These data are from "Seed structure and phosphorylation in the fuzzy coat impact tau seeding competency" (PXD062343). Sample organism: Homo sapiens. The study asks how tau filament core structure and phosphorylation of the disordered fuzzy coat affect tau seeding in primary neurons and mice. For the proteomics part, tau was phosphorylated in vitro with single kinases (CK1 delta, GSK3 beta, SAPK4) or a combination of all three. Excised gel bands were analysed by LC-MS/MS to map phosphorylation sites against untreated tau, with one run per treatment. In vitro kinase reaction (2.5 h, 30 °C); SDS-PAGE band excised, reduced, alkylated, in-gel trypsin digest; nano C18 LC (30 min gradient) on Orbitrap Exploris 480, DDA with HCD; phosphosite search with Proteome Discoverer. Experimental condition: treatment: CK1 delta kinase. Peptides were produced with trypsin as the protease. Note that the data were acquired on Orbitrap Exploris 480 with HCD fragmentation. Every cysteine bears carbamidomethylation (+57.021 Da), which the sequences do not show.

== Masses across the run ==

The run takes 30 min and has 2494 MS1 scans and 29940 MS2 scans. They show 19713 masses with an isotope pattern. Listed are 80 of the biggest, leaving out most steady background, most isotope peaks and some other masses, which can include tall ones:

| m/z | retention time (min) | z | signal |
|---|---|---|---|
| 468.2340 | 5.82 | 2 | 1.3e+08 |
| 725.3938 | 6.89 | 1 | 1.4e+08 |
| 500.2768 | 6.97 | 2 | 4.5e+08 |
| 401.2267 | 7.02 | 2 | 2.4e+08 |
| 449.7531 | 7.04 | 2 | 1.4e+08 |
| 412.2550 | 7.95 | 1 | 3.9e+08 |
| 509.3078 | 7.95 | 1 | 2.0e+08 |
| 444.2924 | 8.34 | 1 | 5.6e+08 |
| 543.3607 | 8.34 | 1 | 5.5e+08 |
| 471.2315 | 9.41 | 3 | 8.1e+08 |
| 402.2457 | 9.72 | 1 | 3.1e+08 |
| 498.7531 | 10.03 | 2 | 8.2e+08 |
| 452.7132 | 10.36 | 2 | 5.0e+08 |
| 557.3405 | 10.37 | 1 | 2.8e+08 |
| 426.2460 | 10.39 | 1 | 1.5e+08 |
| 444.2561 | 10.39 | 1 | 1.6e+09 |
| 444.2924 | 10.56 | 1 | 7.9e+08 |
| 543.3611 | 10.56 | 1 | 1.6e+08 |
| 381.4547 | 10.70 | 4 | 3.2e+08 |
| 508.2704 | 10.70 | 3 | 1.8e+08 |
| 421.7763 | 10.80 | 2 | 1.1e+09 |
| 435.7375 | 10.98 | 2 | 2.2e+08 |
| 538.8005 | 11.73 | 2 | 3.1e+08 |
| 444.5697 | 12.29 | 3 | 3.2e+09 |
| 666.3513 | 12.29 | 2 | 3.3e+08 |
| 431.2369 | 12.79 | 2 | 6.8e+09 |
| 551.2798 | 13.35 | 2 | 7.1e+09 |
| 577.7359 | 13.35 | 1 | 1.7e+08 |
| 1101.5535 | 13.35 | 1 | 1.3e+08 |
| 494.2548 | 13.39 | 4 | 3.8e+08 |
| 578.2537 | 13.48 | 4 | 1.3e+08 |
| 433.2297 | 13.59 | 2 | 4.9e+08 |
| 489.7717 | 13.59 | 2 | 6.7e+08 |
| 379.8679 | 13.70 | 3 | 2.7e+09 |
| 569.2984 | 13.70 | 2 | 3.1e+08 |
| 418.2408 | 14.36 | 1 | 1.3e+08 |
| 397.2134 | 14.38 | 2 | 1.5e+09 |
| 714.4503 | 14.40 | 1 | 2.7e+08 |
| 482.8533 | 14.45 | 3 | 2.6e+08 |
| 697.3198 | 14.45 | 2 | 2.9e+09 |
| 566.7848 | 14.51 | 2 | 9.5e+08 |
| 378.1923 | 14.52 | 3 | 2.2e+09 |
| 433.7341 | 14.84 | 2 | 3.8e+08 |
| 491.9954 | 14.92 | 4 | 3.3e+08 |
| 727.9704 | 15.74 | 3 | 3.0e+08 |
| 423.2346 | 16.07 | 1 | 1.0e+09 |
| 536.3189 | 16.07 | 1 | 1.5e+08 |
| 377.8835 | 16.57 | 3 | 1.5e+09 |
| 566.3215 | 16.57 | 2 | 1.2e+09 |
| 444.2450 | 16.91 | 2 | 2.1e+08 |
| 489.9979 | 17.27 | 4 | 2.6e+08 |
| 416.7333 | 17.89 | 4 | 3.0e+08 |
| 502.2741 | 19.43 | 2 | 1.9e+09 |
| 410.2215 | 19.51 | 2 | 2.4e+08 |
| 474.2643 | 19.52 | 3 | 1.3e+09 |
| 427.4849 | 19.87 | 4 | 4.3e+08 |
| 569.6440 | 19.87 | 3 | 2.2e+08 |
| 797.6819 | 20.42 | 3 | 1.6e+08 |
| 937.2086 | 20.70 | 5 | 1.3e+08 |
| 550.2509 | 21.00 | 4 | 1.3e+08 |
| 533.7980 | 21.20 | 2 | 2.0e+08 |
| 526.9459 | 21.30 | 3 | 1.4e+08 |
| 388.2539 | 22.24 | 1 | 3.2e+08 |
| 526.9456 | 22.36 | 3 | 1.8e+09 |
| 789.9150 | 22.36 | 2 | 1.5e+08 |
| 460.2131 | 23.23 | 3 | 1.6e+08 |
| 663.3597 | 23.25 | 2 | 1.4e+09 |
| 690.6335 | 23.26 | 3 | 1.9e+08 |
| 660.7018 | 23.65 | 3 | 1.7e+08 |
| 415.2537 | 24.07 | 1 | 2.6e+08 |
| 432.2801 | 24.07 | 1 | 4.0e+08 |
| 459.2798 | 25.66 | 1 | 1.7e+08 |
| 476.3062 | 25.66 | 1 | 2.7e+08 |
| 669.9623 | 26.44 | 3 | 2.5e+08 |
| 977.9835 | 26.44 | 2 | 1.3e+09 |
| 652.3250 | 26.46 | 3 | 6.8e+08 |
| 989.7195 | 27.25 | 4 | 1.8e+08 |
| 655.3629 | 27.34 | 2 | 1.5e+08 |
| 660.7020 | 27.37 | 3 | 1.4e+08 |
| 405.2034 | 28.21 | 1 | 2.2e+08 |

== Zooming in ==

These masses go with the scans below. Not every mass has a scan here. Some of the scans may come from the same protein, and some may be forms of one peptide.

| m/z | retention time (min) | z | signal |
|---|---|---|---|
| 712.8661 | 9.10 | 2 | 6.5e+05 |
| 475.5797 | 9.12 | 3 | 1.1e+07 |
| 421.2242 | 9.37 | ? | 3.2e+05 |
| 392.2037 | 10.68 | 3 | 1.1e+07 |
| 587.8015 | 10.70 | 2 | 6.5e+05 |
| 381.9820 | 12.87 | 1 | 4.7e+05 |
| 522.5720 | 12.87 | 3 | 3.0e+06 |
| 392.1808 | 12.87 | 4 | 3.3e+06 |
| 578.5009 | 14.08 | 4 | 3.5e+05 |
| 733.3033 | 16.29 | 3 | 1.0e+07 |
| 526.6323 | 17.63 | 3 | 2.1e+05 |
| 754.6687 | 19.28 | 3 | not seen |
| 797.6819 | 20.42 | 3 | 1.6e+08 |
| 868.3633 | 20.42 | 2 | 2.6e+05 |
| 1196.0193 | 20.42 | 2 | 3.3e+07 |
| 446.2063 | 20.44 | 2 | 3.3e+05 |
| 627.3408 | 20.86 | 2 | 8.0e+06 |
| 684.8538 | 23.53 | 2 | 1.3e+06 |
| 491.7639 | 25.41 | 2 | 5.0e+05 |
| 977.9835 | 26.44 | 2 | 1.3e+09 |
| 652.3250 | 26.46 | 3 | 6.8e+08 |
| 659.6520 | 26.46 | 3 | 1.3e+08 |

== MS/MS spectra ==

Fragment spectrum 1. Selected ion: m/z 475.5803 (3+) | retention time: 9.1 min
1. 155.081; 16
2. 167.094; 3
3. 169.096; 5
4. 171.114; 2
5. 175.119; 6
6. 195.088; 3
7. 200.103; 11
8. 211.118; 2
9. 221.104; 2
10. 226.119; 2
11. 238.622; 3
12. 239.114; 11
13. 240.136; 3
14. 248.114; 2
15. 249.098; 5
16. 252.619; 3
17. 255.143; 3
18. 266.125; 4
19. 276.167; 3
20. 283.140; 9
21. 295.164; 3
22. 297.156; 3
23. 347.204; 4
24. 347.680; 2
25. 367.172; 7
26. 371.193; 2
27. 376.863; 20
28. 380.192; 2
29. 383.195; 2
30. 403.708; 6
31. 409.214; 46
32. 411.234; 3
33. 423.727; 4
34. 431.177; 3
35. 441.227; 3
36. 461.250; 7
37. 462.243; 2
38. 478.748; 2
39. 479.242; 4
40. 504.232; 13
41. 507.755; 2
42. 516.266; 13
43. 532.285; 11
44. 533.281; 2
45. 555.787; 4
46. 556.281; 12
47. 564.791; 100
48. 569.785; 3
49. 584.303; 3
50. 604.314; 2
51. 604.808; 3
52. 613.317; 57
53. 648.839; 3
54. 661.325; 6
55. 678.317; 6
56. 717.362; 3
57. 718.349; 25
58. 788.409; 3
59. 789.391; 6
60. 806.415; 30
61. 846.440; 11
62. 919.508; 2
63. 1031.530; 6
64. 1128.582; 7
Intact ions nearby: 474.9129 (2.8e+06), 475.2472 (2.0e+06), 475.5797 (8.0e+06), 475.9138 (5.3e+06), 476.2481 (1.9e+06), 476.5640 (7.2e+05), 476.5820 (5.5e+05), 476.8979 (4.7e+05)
Top candidate: GAAPPGQKGQ[Deamidated]ANATR
Chance of being right: 98%
Protein: Microtubule-associated protein tau (MAPT, P10636)
Fragment matches: 564.791 y11(2+), 613.317 y12(2+), 409.214 y12(3+), 718.349 y7, 155.081 PG internal, 516.266 y10(2+), 556.281 y11-NH3(2+), 846.440 y8, 200.103 b3, 532.285 y5, 283.140 PGQ internal, 461.250 y4, 1128.582 y11, 661.325 y6, 1031.530 y10, 175.119 y1, 169.096 AP internal, 555.787 y11-H2O(2+), 347.204 y3, 479.242 y9-NH3(2+), 423.727 y8(2+), 411.234 PGQK internal, 648.839 y13(2+), 297.156 b4, 604.808 y12-NH3(2+), 240.136 AAP internal, 276.167 y2, 604.314 y12-H2O(2+), 507.755 y10-NH3(2+), 478.748 y9-H2O(2+), 380.192 PPGQ internal

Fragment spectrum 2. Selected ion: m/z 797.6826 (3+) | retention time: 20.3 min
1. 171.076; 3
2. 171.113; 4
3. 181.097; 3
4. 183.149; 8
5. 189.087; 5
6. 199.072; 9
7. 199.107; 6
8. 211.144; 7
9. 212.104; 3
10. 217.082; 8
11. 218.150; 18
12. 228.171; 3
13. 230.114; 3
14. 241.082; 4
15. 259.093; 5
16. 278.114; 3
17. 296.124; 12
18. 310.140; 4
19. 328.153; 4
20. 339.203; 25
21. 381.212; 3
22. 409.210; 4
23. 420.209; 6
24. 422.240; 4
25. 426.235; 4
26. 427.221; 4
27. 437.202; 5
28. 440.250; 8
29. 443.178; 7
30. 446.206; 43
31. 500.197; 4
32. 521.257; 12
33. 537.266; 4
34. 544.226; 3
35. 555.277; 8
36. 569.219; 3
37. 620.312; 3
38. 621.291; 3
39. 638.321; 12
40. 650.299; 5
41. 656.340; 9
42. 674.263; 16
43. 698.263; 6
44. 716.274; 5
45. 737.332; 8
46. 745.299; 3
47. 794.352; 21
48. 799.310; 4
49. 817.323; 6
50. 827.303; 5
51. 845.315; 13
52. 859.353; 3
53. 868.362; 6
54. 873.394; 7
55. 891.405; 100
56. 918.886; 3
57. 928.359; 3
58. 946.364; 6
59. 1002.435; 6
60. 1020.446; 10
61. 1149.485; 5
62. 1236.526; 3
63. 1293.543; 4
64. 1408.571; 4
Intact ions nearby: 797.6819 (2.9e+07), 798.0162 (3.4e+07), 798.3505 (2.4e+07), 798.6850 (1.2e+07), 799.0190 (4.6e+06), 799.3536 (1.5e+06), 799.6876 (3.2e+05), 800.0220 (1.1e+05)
Top candidate: ESPLQTPTEDGSEEPGSETSDAK
Chance of being right: 99%
Protein: Microtubule-associated protein tau (MAPT, P10636)
Fragment matches: 891.405 y9, 446.206 y9(2+), 339.203 PLQ internal, 794.352 y8, 218.150 y2, 521.257 y5, 638.321 b6-H2O, 296.124 b3-H2O, 1020.446 y10, 199.072 b2-H2O, 737.332 y7, 555.277 b5, 440.250 PLQT internal, 183.149 PL-CO internal, 217.082 b2, 443.178 PTED internal, 211.144 PL internal, 873.394 y9-H2O, 868.362 y17(2+), 1002.435 y10-H2O, 420.209 y4, 199.107 TP internal, 650.299 y6, 259.093 EE internal, 1149.485 y11, 437.202 y9-H2O(2+), 189.087 a2, 171.113 TP-CO internal, 1408.571 y14, 328.153 PTE internal, 1293.543 y13, 500.197 PTEDG internal, 409.210 b4-H2O, 427.221 b4, 241.082 EE-H2O internal, 426.235 SPLQ internal, 537.266 b5-H2O, 310.140 PTE-H2O internal, 859.353 y17-H2O(2+), 1236.526 y12, 230.114 QT internal, 918.886 y18(2+), 181.097 TP-H2O internal, 212.104 QT-H2O internal

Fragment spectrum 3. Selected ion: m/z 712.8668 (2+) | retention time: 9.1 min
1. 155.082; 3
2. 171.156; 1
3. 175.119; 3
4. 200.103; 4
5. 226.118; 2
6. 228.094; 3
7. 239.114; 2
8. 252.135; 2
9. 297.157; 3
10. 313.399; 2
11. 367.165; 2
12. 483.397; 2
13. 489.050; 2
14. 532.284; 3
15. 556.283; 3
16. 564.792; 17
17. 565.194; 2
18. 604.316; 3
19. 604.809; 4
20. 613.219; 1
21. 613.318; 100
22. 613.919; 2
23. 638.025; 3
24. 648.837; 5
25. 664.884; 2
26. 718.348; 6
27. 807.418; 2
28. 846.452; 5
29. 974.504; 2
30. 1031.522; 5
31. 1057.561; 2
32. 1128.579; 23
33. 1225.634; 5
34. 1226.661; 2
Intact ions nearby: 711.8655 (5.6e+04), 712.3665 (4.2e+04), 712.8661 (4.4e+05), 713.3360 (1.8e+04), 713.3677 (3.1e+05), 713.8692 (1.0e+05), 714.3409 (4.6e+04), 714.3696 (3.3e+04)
The same neutral mass as scan 1, in a different charge state and at about the same time. The peaks in common include scan 1's y5, y7, y8, y10, y11, y11(2+), y12(2+) and y13(2+).
Top candidate: GAAPPGQKGQ[Deamidated]ANATR
Chance of being right: 90%
Protein: Microtubule-associated protein tau (MAPT, P10636)
Fragment matches: 613.318 y12(2+), 1128.579 y11, 564.792 y11(2+), 718.348 y7, 648.837 y13(2+), 1031.522 y10, 846.452 y8, 1225.634 y12, 604.809 y12-NH3(2+), 200.103 b3, 155.082 PG internal, 604.316 y12-H2O(2+), 175.119 y1, 532.284 y5, 556.283 y11-NH3(2+), 297.157 b4, 974.504 y9, 252.135 PPG internal

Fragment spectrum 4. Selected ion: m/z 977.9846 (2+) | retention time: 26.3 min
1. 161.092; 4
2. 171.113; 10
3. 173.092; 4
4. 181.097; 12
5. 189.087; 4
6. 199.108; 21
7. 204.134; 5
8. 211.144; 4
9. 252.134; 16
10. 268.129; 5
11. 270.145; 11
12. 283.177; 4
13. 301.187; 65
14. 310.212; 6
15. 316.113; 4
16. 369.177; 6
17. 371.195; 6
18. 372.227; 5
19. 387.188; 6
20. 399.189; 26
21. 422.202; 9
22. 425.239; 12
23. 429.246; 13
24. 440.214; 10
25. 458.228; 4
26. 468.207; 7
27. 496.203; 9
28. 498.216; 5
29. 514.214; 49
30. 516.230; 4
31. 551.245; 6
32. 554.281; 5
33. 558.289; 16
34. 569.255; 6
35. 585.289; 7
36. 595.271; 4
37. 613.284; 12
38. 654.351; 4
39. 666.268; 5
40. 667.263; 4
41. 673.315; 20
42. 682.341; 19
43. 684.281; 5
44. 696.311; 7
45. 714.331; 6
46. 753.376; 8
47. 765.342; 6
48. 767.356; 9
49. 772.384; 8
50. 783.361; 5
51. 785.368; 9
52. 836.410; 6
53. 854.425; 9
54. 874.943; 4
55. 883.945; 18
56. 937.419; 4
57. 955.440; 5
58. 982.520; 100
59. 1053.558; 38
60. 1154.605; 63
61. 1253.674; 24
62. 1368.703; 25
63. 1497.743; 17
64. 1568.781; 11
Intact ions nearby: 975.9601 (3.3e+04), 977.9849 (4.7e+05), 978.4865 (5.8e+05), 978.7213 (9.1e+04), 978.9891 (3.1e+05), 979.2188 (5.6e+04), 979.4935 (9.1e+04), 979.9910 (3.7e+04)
Top candidate: STPTAEDVTAPLVDEGAPGK
Chance of being right: 99%
Protein: Microtubule-associated protein tau (MAPT, P10636)
Fragment matches: 982.520 y10, 301.187 y3, 1154.605 y12, 514.214 PTAED internal, 1053.558 y11, 399.189 PTAE internal, 1368.703 y14, 1253.674 y13, 199.108 TP internal, 673.315 y7, 883.945 y18(2+), 1497.743 y15, 252.134 PTA-H2O internal, 558.289 y6, 429.246 y5, 613.284 PTAEDV internal, 181.097 TP-H2O internal, 425.239 PLVD internal, 1568.781 y16, 270.145 PTA internal, 171.113 TP-CO internal, 440.214 b5-H2O, 772.384 y8, 569.255 b6-H2O, 310.212 PLV internal, 369.177 b4-H2O, 387.188 b4, 371.195 TPTA internal, 204.134 y2, 372.227 y4, 268.129 b3-H2O, 554.281 PLVDE internal, 955.440 b10-H2O, 684.281 b7-H2O, 283.177 y3-H2O, 189.087 b2, 316.113 AED internal, 173.092 TA internal, 211.144 PL internal, 161.092 a2, 874.943 y18-H2O(2+), 458.228 b5

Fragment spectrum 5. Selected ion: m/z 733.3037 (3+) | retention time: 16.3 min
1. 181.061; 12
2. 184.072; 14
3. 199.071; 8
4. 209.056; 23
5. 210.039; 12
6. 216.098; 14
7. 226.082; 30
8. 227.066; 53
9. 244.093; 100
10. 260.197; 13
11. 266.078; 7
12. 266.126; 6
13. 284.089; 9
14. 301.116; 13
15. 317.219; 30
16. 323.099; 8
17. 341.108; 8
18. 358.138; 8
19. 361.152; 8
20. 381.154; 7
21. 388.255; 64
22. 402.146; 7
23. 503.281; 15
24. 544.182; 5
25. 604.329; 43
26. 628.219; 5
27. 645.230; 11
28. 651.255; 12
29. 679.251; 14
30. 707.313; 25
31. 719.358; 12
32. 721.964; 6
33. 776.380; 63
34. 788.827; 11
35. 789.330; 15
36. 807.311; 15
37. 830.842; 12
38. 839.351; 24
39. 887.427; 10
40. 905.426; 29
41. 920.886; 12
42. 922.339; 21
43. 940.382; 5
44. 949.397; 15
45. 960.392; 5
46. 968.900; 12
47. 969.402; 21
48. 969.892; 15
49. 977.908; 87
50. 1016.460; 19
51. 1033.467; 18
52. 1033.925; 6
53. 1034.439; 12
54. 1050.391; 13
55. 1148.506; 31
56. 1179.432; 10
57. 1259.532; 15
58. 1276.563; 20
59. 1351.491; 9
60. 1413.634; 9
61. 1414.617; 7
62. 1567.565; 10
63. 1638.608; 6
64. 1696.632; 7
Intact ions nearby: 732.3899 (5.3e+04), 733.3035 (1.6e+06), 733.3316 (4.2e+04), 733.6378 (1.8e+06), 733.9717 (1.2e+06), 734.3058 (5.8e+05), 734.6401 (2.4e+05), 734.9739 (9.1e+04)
Top candidate: DQGGYTM[Dioxidation]HQDQEGDTDAGLK
Chance of being right: 90%
Protein: Microtubule-associated protein tau (MAPT, P10636)
Fragment matches: 244.093 b2, 977.908 y18(2+), 388.255 y4, 776.380 y8, 227.066 b2-NH3, 604.329 y6, 1148.506 y11, 226.082 b2-H2O, 317.219 y3, 905.426 y9, 707.313 y13(2+), 839.351 y15(2+), 922.339 b8, 969.402 y18-NH3(2+), 1276.563 y12, 1016.460 y10-NH3, 1033.467 y10, 949.397 y17(2+), 503.281 y5, 1259.532 y12-NH3, 789.330 y14(2+)+i, 216.098 a2, 301.116 b3, 260.197 y2, 1050.391 b9, 719.358 y7, 830.842 y15-NH3(2+), 920.886 y16(2+), 968.900 y18-H2O(2+), 788.827 y14(2+), 1413.634 y13, 284.089 b3-NH3, 341.108 b4-NH3, 358.138 b4, 381.154 HQD internal, 402.146 TM[Dioxidation]H internal, 266.126 HQ internal, 940.382 y17-H2O(2+), 544.182 M[Dioxidation]HQD internal

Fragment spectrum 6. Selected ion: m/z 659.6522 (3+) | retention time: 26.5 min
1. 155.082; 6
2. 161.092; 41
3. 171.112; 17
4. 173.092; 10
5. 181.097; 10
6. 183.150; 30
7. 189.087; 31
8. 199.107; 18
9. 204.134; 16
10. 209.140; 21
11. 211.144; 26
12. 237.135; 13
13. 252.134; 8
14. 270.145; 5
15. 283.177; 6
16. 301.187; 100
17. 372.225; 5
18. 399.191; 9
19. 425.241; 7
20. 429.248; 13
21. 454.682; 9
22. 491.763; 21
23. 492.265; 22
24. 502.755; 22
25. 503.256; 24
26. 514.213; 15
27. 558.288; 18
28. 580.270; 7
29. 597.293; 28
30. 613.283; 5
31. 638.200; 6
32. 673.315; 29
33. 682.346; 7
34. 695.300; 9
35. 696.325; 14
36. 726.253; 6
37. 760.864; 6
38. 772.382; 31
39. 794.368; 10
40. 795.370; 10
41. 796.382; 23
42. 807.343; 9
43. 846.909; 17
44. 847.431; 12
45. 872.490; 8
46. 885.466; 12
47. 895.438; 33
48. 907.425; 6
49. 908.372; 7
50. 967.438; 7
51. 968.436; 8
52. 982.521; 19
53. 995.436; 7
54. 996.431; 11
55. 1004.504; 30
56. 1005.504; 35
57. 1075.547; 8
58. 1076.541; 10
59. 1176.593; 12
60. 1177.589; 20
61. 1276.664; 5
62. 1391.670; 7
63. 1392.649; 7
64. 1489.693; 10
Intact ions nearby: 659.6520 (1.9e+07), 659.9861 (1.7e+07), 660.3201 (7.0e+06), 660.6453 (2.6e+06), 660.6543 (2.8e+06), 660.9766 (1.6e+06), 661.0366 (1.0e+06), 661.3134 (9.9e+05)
Top candidate: unknown

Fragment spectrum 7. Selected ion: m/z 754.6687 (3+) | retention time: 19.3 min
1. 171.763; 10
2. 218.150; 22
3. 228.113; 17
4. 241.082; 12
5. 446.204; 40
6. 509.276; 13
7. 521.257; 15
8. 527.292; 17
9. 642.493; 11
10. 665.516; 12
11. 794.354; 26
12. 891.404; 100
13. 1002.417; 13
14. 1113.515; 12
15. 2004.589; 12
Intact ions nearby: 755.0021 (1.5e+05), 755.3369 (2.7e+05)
Relative to scan 2, this peptide measures about 129.04 Da lighter. Recurring here: scan 2's y2, y5, y8, y9 and y9(2+).
Top candidate: SPLQTPTEDGSEEPGSETSDAK
Chance of being right: 90%
Protein: Microtubule-associated protein tau (MAPT, P10636)
Fragment matches: 891.404 y9, 446.204 y9(2+), 794.354 y8, 218.150 y2, 527.292 b5, 521.257 y5, 509.276 b5-H2O, 1113.515 b11

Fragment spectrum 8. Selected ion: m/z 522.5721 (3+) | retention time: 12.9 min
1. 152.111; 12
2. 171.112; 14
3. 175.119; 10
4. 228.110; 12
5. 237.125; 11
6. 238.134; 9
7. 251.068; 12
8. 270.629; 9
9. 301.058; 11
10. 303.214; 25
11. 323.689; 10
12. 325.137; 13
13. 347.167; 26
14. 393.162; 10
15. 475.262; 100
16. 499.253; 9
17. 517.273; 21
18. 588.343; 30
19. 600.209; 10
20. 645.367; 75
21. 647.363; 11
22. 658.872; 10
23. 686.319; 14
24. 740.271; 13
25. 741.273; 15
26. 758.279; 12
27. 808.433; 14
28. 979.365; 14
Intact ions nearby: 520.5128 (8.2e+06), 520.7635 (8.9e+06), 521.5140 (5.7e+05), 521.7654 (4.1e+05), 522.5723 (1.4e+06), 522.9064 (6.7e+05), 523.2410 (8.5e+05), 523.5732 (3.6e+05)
Top candidate: M[Oxidation]EDHAGTYGLGDRK
Chance of being right: 85%
Next best: MEDH[Oxidation]AGTYGLGDRK (5%)
Protein: Microtubule-associated protein tau (MAPT, P10636)
Fragment matches (first sequence): 475.262 y4, 645.367 y6, 588.343 y5, 303.214 y2, 808.433 y7, 171.112 GL internal, 740.271 b7-H2O, 758.279 b7, 152.111 y2(2+), 600.209 b5, 238.134 y4(2+)

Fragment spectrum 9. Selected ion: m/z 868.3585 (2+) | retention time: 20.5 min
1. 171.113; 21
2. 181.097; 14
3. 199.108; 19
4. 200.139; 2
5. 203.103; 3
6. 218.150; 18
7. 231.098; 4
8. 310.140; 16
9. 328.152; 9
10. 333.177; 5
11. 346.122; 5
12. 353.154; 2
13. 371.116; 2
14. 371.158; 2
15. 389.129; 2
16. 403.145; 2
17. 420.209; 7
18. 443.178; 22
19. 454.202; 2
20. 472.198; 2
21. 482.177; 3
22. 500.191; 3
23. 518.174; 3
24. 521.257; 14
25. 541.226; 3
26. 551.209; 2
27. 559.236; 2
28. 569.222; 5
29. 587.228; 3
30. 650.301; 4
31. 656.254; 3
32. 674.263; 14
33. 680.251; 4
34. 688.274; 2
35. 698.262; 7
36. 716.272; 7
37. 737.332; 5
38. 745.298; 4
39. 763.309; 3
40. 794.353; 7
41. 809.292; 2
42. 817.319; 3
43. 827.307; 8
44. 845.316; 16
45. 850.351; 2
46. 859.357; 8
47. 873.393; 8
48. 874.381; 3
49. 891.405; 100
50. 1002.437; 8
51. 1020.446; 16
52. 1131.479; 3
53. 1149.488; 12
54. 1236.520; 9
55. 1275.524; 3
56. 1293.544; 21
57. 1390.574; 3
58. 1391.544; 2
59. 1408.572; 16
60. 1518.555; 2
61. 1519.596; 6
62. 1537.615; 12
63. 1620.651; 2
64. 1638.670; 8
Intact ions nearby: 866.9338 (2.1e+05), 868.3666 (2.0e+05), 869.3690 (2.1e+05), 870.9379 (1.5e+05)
Against scan 7, the neutral mass is about 526.28 Da lighter. The peaks in common include that scan's y2, y5, y8 and y9. Moved by the same mass: that scan's b11 to 587.228 (b6 here).
Top candidate: PTEDGSEEPGSETSDAK
Chance of being right: 99%
Protein: Microtubule-associated protein tau (MAPT, P10636)
Fragment matches: 891.405 y9, 443.178 b4, 171.113 a2, 1293.544 y13, 199.108 b2, 218.150 y2, 1408.572 y14, 845.316 b8, 310.140 b3-H2O, 1020.446 y10, 521.257 y5, 181.097 b2-H2O, 1537.615 y15, 1149.488 y11, 1236.520 y12, 328.152 b3, 1638.670 y16, 873.393 y9-H2O, 827.307 b8-H2O, 859.357 parent-H2O(2+), 1002.437 y10-H2O, 698.262 b7-H2O, 420.209 y4, 794.353 y8, 716.272 b7, 1519.596 y15-H2O, 346.122 TED internal, 569.222 b6-H2O, 737.332 y7, 333.177 y3, 231.098 TE internal, 650.301 y6, 817.319 a8, 1131.479 y11-H2O, 1275.524 y13-H2O, 587.228 b6, 203.103 TE-CO internal, 874.381 y9-NH3, 559.236 a6, 371.158 EPGS internal, 688.274 a7, 1391.544 y14-NH3, 389.129 EDGS internal, 403.145 TEDG internal, 200.139 y2-H2O, 1620.651 y16-H2O

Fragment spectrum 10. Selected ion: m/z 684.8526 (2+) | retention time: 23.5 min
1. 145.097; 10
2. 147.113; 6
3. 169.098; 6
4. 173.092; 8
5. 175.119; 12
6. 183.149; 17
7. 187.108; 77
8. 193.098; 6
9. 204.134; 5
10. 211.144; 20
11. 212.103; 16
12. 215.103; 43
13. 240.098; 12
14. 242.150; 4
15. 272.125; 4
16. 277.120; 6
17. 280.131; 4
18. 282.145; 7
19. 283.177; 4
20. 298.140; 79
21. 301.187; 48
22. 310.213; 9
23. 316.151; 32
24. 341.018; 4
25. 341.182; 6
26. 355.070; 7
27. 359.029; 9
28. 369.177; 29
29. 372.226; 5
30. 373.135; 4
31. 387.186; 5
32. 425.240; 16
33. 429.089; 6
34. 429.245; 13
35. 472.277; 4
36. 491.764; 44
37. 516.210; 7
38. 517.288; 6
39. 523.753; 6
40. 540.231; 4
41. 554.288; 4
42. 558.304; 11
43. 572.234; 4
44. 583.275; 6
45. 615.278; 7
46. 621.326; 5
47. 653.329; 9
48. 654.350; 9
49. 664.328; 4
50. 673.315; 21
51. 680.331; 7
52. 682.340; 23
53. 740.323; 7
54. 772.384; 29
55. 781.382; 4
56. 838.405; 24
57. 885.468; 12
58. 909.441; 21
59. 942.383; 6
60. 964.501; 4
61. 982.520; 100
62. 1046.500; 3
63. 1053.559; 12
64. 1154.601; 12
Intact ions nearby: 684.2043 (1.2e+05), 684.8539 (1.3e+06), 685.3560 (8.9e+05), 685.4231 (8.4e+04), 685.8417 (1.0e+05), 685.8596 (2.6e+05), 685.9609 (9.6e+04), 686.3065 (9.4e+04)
Relative to scan 4, this peptide measures about 586.26 Da lighter. Recurring here: scan 4's y3, y4, y5, y7, y8, y10, y11 and y12.
Top candidate: DVTAPLVDEGAPGK
Chance of being right: 99%
Protein: Microtubule-associated protein tau (MAPT, P10636)
Fragment matches: 982.520 y10, 298.140 b3-H2O, 187.108 a2, 301.187 y3, 491.764 y10(2+), 215.103 b2, 316.151 b3, 369.177 b4-H2O, 772.384 y8, 673.315 y7, 211.144 PL internal, 183.149 PL-CO internal, 425.240 PLVD internal, 429.245 y5, 1053.559 y11, 1154.601 y12, 885.468 y9, 145.097 TA-CO internal, 310.213 PLV internal, 173.092 TA internal, 169.098 AP internal, 147.113 y1, 387.186 b4, 204.134 y2, 372.226 y4, 964.501 y10-H2O, 373.135 DEGA internal, 283.177 y3-H2O

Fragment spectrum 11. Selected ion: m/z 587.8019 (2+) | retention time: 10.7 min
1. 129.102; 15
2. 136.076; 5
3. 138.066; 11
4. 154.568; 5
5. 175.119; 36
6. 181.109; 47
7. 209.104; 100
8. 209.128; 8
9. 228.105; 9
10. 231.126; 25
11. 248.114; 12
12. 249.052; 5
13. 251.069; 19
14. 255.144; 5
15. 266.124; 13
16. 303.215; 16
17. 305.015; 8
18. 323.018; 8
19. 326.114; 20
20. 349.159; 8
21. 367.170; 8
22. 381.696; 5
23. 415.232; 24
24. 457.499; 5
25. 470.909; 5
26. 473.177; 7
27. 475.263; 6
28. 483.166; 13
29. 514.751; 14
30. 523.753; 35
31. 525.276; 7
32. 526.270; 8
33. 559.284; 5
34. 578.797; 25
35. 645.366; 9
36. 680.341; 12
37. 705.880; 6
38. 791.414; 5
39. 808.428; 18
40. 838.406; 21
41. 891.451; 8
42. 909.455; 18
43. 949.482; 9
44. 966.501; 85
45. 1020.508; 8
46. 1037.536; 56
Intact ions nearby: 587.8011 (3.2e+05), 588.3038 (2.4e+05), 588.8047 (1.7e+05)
Against scan 8, this peptide measures about 391.11 Da lighter. Shared peaks include scan 8's y2, y4, y6 and y7. Shifted by that mass: scan 8's b5 to 209.104 (b2 here), b7 to 367.170 (b4 here).
Top candidate: HAGTYGLGDRK
Chance of being right: 99%
Protein: Microtubule-associated protein tau (MAPT, P10636)
Fragment matches: 209.104 b2, 966.501 y9, 1037.536 y10, 181.109 a2, 578.797 parent-H2O(2+), 808.428 y7, 303.215 y2, 129.102 y1-H2O, 514.751 b10(2+), 266.124 b3, 248.114 b3-H2O, 645.366 y6, 949.482 y9-NH3, 1020.508 y10-NH3, 367.170 b4, 349.159 b4-H2O, 475.263 y4, 791.414 y7-NH3, 136.076 immonium Y

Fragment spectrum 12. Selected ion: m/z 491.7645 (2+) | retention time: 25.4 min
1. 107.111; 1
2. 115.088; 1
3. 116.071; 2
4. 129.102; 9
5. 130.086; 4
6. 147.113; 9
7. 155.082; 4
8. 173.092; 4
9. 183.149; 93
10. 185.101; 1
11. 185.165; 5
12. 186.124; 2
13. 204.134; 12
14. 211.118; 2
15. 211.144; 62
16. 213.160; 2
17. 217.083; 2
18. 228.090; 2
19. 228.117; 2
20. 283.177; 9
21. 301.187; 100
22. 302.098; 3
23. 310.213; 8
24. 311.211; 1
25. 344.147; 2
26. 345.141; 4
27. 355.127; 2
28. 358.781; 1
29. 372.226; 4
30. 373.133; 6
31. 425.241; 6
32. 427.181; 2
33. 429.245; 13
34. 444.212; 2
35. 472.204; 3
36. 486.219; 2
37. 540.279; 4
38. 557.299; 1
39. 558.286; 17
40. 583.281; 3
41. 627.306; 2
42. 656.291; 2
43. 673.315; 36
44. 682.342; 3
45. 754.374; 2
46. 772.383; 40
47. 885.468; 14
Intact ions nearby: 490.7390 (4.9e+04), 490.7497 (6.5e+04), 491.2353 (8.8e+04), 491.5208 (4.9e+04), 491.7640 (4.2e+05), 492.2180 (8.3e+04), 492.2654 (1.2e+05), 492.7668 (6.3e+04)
Relative to scan 10, this peptide measures about 386.18 Da lighter. Recurring here: that scan's y1, y2, y3, y4, y5, y7, y8 and y9.
Top candidate: PLVDEGAPGK
Chance of being right: 99%
Protein: Microtubule-associated protein tau (MAPT, P10636)
Fragment matches: 301.187 y3, 183.149 a2, 211.144 b2, 772.383 y8, 673.315 y7, 558.286 y6, 885.468 y9, 429.245 y5, 204.134 y2, 147.113 y1, 129.102 y1-H2O, 283.177 y3-H2O, 310.213 b3, 425.241 b4, 373.133 DEGA internal, 185.165 LV-CO internal, 540.279 y6-H2O, 372.226 y4, 130.086 y1-NH3, 155.082 PG internal, 682.342 b7, 302.098 DEG internal, 754.374 y8-H2O, 186.124 y2-H2O, 213.160 LV internal, 656.291 y7-NH3, 344.147 VDE internal

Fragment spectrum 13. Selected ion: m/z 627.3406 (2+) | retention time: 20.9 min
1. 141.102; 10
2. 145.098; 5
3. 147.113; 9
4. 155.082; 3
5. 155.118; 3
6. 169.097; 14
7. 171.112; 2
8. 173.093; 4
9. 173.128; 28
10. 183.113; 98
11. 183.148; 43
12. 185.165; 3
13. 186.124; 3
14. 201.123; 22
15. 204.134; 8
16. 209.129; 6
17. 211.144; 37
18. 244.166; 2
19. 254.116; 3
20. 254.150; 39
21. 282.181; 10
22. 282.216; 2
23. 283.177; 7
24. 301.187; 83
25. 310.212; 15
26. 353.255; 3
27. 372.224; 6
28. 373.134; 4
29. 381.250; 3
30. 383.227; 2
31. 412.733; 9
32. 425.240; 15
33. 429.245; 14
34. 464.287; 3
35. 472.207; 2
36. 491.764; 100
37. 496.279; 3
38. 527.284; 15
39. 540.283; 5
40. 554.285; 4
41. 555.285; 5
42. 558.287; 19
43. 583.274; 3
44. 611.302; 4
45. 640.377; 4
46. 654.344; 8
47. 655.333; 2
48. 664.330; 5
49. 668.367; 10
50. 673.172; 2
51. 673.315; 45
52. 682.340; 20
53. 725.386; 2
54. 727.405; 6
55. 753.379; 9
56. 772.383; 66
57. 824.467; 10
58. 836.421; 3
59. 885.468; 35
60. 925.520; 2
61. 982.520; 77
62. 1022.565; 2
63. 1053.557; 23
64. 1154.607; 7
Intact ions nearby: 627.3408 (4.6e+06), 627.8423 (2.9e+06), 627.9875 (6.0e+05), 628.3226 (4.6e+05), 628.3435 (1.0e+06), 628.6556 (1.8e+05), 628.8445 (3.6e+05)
Relative to scan 10, the neutral mass is about 115.02 Da lighter. Shared peaks include that scan's y5, y7, y8, y9, y10, y10(2+), y11 and y12. Shifted by that mass: that scan's b3 to 201.123 (b2 here).
Top candidate: VTAPLVDEGAPGK
Chance of being right: 99%
Protein: Microtubule-associated protein tau (MAPT, P10636)
Fragment matches: 491.764 y10(2+), 183.113 b2-H2O, 301.187 y3, 982.520 y10, 772.383 y8, 673.315 y7, 183.148 PL-CO internal, 254.150 b3-H2O, 211.144 PL internal, 885.468 y9, 173.128 a2, 1053.557 y11, 201.123 b2, 558.287 y6, 425.240 PLVD internal, 310.212 PLV internal, 527.284 y11(2+), 429.245 y5, 169.097 AP internal, 141.102 AP-CO internal, 282.181 APL internal, 147.113 y1, 204.134 y2, 1154.607 y12, 283.177 y3-H2O, 372.224 y4, 145.098 TA-CO internal, 540.283 y6-H2O, 373.134 DEGA internal, 611.302 PLVDEG internal, 173.093 TA internal, 554.285 PLVDE internal, 381.250 APLV internal, 155.082 PG internal, 464.287 b5-H2O, 186.124 y2-H2O, 383.227 TAPL internal, 244.166 a3

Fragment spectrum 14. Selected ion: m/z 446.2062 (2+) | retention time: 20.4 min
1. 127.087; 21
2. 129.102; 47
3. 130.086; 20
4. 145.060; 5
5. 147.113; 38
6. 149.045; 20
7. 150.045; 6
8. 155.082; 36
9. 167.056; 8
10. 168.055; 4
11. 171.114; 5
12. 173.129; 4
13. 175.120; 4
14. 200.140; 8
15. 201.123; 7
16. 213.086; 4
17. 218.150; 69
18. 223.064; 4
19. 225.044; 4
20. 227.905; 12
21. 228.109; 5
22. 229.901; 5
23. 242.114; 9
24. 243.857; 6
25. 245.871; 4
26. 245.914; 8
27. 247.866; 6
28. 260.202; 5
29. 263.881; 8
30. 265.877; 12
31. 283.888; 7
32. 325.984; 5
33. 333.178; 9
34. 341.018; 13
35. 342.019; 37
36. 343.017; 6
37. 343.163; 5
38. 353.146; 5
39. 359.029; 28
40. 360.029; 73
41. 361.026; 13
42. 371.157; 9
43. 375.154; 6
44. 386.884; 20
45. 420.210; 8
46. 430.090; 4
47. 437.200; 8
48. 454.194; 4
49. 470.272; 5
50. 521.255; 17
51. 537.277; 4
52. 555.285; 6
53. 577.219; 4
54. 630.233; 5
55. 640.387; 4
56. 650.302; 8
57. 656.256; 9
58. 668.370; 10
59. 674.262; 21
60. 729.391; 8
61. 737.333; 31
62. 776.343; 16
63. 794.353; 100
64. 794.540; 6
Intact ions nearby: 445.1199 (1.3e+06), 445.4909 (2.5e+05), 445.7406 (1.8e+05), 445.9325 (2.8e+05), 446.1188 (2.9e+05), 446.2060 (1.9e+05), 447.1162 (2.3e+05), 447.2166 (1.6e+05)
Compared with scan 9, the neutral mass is about 844.30 Da lighter. The two peak together, so the shorter may have broken off the longer in the ion source. Shared peaks include that scan's y2, y3, y4, y5, y6, y7 and y8.
Top candidate: PGSETSDAK
Chance of being right: 99%
Protein: Microtubule-associated protein tau (MAPT, P10636)
Fragment matches: 794.353 y8, 218.150 y2, 129.102 y1-H2O, 147.113 y1, 155.082 b2, 737.333 y7, 674.262 b7, 127.087 a2, 130.086 y1-NH3, 521.255 y5, 776.343 y8-H2O, 371.157 b4, 656.256 b7-H2O, 333.178 y3, 242.114 b3, 420.210 y4, 650.302 y6, 200.140 y2-H2O, 437.200 parent-H2O(2+), 201.123 y2-NH3, 375.154 GSET internal, 343.163 a4, 353.146 b4-H2O, 145.060 GS internal, 454.194 b5-H2O

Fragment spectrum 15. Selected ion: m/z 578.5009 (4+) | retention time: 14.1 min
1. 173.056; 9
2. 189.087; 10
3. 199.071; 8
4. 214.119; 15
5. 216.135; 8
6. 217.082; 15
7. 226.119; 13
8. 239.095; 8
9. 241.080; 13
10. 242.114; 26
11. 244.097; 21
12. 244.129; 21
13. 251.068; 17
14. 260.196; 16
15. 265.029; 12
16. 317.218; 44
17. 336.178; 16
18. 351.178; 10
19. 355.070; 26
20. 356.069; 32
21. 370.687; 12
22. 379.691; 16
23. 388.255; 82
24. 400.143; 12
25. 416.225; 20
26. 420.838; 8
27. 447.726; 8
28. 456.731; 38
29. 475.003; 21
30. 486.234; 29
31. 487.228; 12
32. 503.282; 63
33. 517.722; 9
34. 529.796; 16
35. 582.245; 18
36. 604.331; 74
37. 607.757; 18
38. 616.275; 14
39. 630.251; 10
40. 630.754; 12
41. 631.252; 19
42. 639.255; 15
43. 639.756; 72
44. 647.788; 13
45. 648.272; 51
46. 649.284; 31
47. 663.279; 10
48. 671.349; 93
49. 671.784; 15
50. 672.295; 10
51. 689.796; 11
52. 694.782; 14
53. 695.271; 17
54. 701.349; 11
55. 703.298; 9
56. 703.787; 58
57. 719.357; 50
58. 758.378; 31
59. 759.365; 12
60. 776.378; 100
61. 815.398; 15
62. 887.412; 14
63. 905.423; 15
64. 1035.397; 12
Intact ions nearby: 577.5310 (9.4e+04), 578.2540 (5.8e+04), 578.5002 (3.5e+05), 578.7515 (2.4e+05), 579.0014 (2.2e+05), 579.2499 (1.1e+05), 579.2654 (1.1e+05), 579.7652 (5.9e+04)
Relative to scan 5, this peptide measures about 113.09 Da heavier. The peaks in common include scan 5's y2, y3, y4, y5, y6, y7, y8 and y9.
Top candidate: KDQGGYTM[Oxidation]HQ[Deamidated]DQEGDTDAGLK
Chance of being right: 90%
Next best: KDQGGYTMH[Oxidation]Q[Deamidated]DQEGDTDAGLK (5%)
Protein: Microtubule-associated protein tau (MAPT, P10636)
Fragment matches (first sequence): 776.378 y8, 388.255 y4, 604.331 y6, 639.756 b11(2+), 503.282 y5, 703.787 b12(2+), 719.357 y7, 317.218 y3, 486.234 b5, 244.129 b2, 582.245 b10(2+), 695.271 b12-NH3(2+), 260.196 y2, 379.691 y8-H2O(2+), 905.423 y9, 217.082 DT internal, 887.412 y9-H2O, 694.782 b12-H2O(2+), 226.119 b2-H2O, 630.754 b11-H2O(2+), 701.349 y7-H2O, 189.087 DT-CO internal, 351.178 y7-H2O(2+), 517.722 b9(2+), 173.056 GD internal, 199.071 DT-H2O internal, 216.135 a2

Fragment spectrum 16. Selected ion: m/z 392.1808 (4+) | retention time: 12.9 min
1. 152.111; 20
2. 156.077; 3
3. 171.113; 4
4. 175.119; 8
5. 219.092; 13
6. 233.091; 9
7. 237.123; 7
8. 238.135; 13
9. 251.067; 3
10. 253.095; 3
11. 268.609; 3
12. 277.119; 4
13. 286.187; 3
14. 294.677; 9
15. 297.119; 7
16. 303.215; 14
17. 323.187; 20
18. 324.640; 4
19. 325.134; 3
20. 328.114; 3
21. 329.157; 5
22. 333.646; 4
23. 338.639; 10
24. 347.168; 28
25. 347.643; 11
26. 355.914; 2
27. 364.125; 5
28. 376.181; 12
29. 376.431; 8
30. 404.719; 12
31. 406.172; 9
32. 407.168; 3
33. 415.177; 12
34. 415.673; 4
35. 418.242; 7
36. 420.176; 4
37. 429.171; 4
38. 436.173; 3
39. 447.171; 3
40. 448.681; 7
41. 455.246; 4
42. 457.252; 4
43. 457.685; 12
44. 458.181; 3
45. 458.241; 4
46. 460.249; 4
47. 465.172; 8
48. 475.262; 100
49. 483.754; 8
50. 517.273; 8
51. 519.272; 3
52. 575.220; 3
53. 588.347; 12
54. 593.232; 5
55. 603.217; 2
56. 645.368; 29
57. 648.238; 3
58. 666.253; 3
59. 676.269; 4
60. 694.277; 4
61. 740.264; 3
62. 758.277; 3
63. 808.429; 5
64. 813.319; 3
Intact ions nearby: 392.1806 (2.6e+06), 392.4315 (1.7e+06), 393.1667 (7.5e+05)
Same neutral mass as scan 8, at another charge and at about the same time. Recurring here: that scan's b7, y2, y2(2+), y4, y4(2+), y5, y6 and y7.
Top candidate: M[Oxidation]EDHAGTYGLGDRK
Chance of being right: 85%
Next best: MEDH[Oxidation]AGTYGLGDRK (10%)
Protein: Microtubule-associated protein tau (MAPT, P10636)
Fragment matches (first sequence): 475.262 y4, 645.368 y6, 323.187 y6(2+), 152.111 y2(2+), 303.215 y2, 238.135 y4(2+), 404.719 y7(2+), 588.347 y5, 376.181 parent-CH4SO(4+), 294.677 y5(2+), 465.172 b4-CH4SO, 483.754 y9(2+), 376.431 parent-CH4SO(4+)+i, 418.242 y3, 329.157 GDR internal, 593.232 b6-CH4SO, 808.429 y7, 457.252 y4-H2O, 455.246 y8(2+), 458.241 y4-NH3, 694.277 b7-CH4SO, 171.113 GL internal, 519.272 y10(2+), 758.277 b7, 740.264 b7-H2O, 328.114 b3-CH4SO, 286.187 y2-NH3, 253.095 DH internal

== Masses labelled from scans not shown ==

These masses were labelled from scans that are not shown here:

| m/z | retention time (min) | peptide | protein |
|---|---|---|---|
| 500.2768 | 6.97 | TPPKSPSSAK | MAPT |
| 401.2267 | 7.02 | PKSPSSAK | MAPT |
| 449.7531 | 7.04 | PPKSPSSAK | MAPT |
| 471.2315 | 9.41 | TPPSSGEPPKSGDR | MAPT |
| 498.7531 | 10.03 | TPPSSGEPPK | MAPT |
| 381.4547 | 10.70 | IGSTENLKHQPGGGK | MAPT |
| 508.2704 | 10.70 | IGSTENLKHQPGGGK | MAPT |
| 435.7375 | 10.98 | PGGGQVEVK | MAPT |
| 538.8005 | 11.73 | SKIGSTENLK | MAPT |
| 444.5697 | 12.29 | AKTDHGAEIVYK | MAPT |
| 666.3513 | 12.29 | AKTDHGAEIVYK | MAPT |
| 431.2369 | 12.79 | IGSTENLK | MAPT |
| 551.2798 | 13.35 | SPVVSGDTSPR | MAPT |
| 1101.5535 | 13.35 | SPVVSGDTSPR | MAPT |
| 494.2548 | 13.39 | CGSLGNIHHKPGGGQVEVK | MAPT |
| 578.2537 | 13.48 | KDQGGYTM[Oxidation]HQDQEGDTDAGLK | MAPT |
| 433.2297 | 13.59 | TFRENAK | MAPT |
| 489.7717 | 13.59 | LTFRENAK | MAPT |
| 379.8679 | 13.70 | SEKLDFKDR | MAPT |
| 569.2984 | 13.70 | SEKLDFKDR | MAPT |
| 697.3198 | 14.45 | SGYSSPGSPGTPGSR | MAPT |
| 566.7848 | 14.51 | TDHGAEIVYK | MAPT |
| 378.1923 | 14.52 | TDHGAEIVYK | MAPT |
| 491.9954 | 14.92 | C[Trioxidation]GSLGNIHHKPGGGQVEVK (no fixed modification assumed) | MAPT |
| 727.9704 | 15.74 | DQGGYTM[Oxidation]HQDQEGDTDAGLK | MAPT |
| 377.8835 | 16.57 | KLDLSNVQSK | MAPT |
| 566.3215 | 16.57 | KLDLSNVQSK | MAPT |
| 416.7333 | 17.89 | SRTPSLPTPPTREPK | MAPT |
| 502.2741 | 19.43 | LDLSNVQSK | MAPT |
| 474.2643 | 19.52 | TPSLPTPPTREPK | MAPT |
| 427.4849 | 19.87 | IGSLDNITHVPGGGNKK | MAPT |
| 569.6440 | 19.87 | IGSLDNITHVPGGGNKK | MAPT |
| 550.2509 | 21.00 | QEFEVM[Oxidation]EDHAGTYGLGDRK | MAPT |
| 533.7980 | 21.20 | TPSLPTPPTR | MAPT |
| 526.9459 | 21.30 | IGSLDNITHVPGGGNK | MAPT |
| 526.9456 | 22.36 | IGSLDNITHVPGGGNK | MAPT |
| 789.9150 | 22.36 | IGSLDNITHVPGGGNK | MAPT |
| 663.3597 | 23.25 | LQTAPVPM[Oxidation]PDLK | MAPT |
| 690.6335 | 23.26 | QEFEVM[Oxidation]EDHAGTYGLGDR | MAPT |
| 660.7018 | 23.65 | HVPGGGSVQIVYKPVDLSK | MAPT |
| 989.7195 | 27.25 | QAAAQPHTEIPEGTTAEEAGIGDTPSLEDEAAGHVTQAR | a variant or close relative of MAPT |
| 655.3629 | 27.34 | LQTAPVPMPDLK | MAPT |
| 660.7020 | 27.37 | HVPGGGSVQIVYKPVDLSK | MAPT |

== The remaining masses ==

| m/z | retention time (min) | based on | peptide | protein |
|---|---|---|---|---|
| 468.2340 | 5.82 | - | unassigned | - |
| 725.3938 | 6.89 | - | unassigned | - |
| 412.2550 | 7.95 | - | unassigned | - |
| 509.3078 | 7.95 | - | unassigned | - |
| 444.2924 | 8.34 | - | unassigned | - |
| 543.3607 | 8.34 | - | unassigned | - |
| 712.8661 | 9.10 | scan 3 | GAAPPGQKGQ[Deamidated]ANATR | MAPT |
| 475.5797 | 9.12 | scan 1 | GAAPPGQKGQ[Deamidated]ANATR | MAPT |
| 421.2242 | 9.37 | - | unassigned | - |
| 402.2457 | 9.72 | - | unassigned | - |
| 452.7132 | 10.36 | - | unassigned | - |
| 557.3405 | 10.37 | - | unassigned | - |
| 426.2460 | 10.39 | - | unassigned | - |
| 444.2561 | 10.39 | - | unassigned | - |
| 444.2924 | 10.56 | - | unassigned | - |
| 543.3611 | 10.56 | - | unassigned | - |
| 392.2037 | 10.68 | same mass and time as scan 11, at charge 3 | HAGTYGLGDRK | MAPT |
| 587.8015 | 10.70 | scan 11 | HAGTYGLGDRK | MAPT |
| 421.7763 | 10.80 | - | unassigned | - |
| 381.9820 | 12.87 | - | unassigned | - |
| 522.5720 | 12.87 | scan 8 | M[Oxidation]EDHAGTYGLGDRK (site uncertain) | MAPT |
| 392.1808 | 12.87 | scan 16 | M[Oxidation]EDHAGTYGLGDRK (site uncertain) | MAPT |
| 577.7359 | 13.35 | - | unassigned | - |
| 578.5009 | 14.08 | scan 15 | KDQGGYTM[Oxidation]HQ[Deamidated]DQEGDTDAGLK (site uncertain) | MAPT |
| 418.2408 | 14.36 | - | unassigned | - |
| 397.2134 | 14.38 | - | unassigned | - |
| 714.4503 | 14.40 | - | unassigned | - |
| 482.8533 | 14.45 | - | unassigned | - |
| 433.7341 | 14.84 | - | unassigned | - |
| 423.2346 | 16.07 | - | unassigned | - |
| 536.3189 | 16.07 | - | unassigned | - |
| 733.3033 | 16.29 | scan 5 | DQGGYTM[Dioxidation]HQDQEGDTDAGLK | MAPT |
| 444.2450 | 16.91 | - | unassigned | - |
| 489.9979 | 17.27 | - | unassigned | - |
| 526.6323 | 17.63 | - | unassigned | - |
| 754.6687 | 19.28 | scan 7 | SPLQTPTEDGSEEPGSETSDAK | MAPT |
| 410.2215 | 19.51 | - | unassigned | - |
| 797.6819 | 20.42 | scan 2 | ESPLQTPTEDGSEEPGSETSDAK | MAPT |
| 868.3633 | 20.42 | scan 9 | PTEDGSEEPGSETSDAK | MAPT |
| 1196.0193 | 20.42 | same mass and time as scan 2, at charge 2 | ESPLQTPTEDGSEEPGSETSDAK | MAPT |
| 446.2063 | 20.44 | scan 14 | PGSETSDAK | MAPT |
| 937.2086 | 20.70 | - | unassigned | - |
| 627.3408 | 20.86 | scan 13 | VTAPLVDEGAPGK | MAPT |
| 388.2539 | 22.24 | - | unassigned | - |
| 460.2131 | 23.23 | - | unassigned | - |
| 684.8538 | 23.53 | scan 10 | DVTAPLVDEGAPGK | MAPT |
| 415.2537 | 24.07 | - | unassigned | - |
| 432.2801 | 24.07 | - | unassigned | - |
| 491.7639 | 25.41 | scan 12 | PLVDEGAPGK | MAPT |
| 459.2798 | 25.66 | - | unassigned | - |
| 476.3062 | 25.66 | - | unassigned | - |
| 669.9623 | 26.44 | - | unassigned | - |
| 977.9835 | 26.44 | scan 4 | STPTAEDVTAPLVDEGAPGK | MAPT |
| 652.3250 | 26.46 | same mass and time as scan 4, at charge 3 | STPTAEDVTAPLVDEGAPGK | MAPT |
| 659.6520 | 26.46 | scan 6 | unassigned | - |
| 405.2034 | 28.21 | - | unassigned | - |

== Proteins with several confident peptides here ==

- Scans 1, 2, 3, 4, 5, 7, 8, 9, 10, 11, 12, 13, 14, 15 and 16: 13 peptides of Microtubule-associated protein tau (MAPT, P10636). These scans cover residues 11-87 and 473-487 of its 758 residues.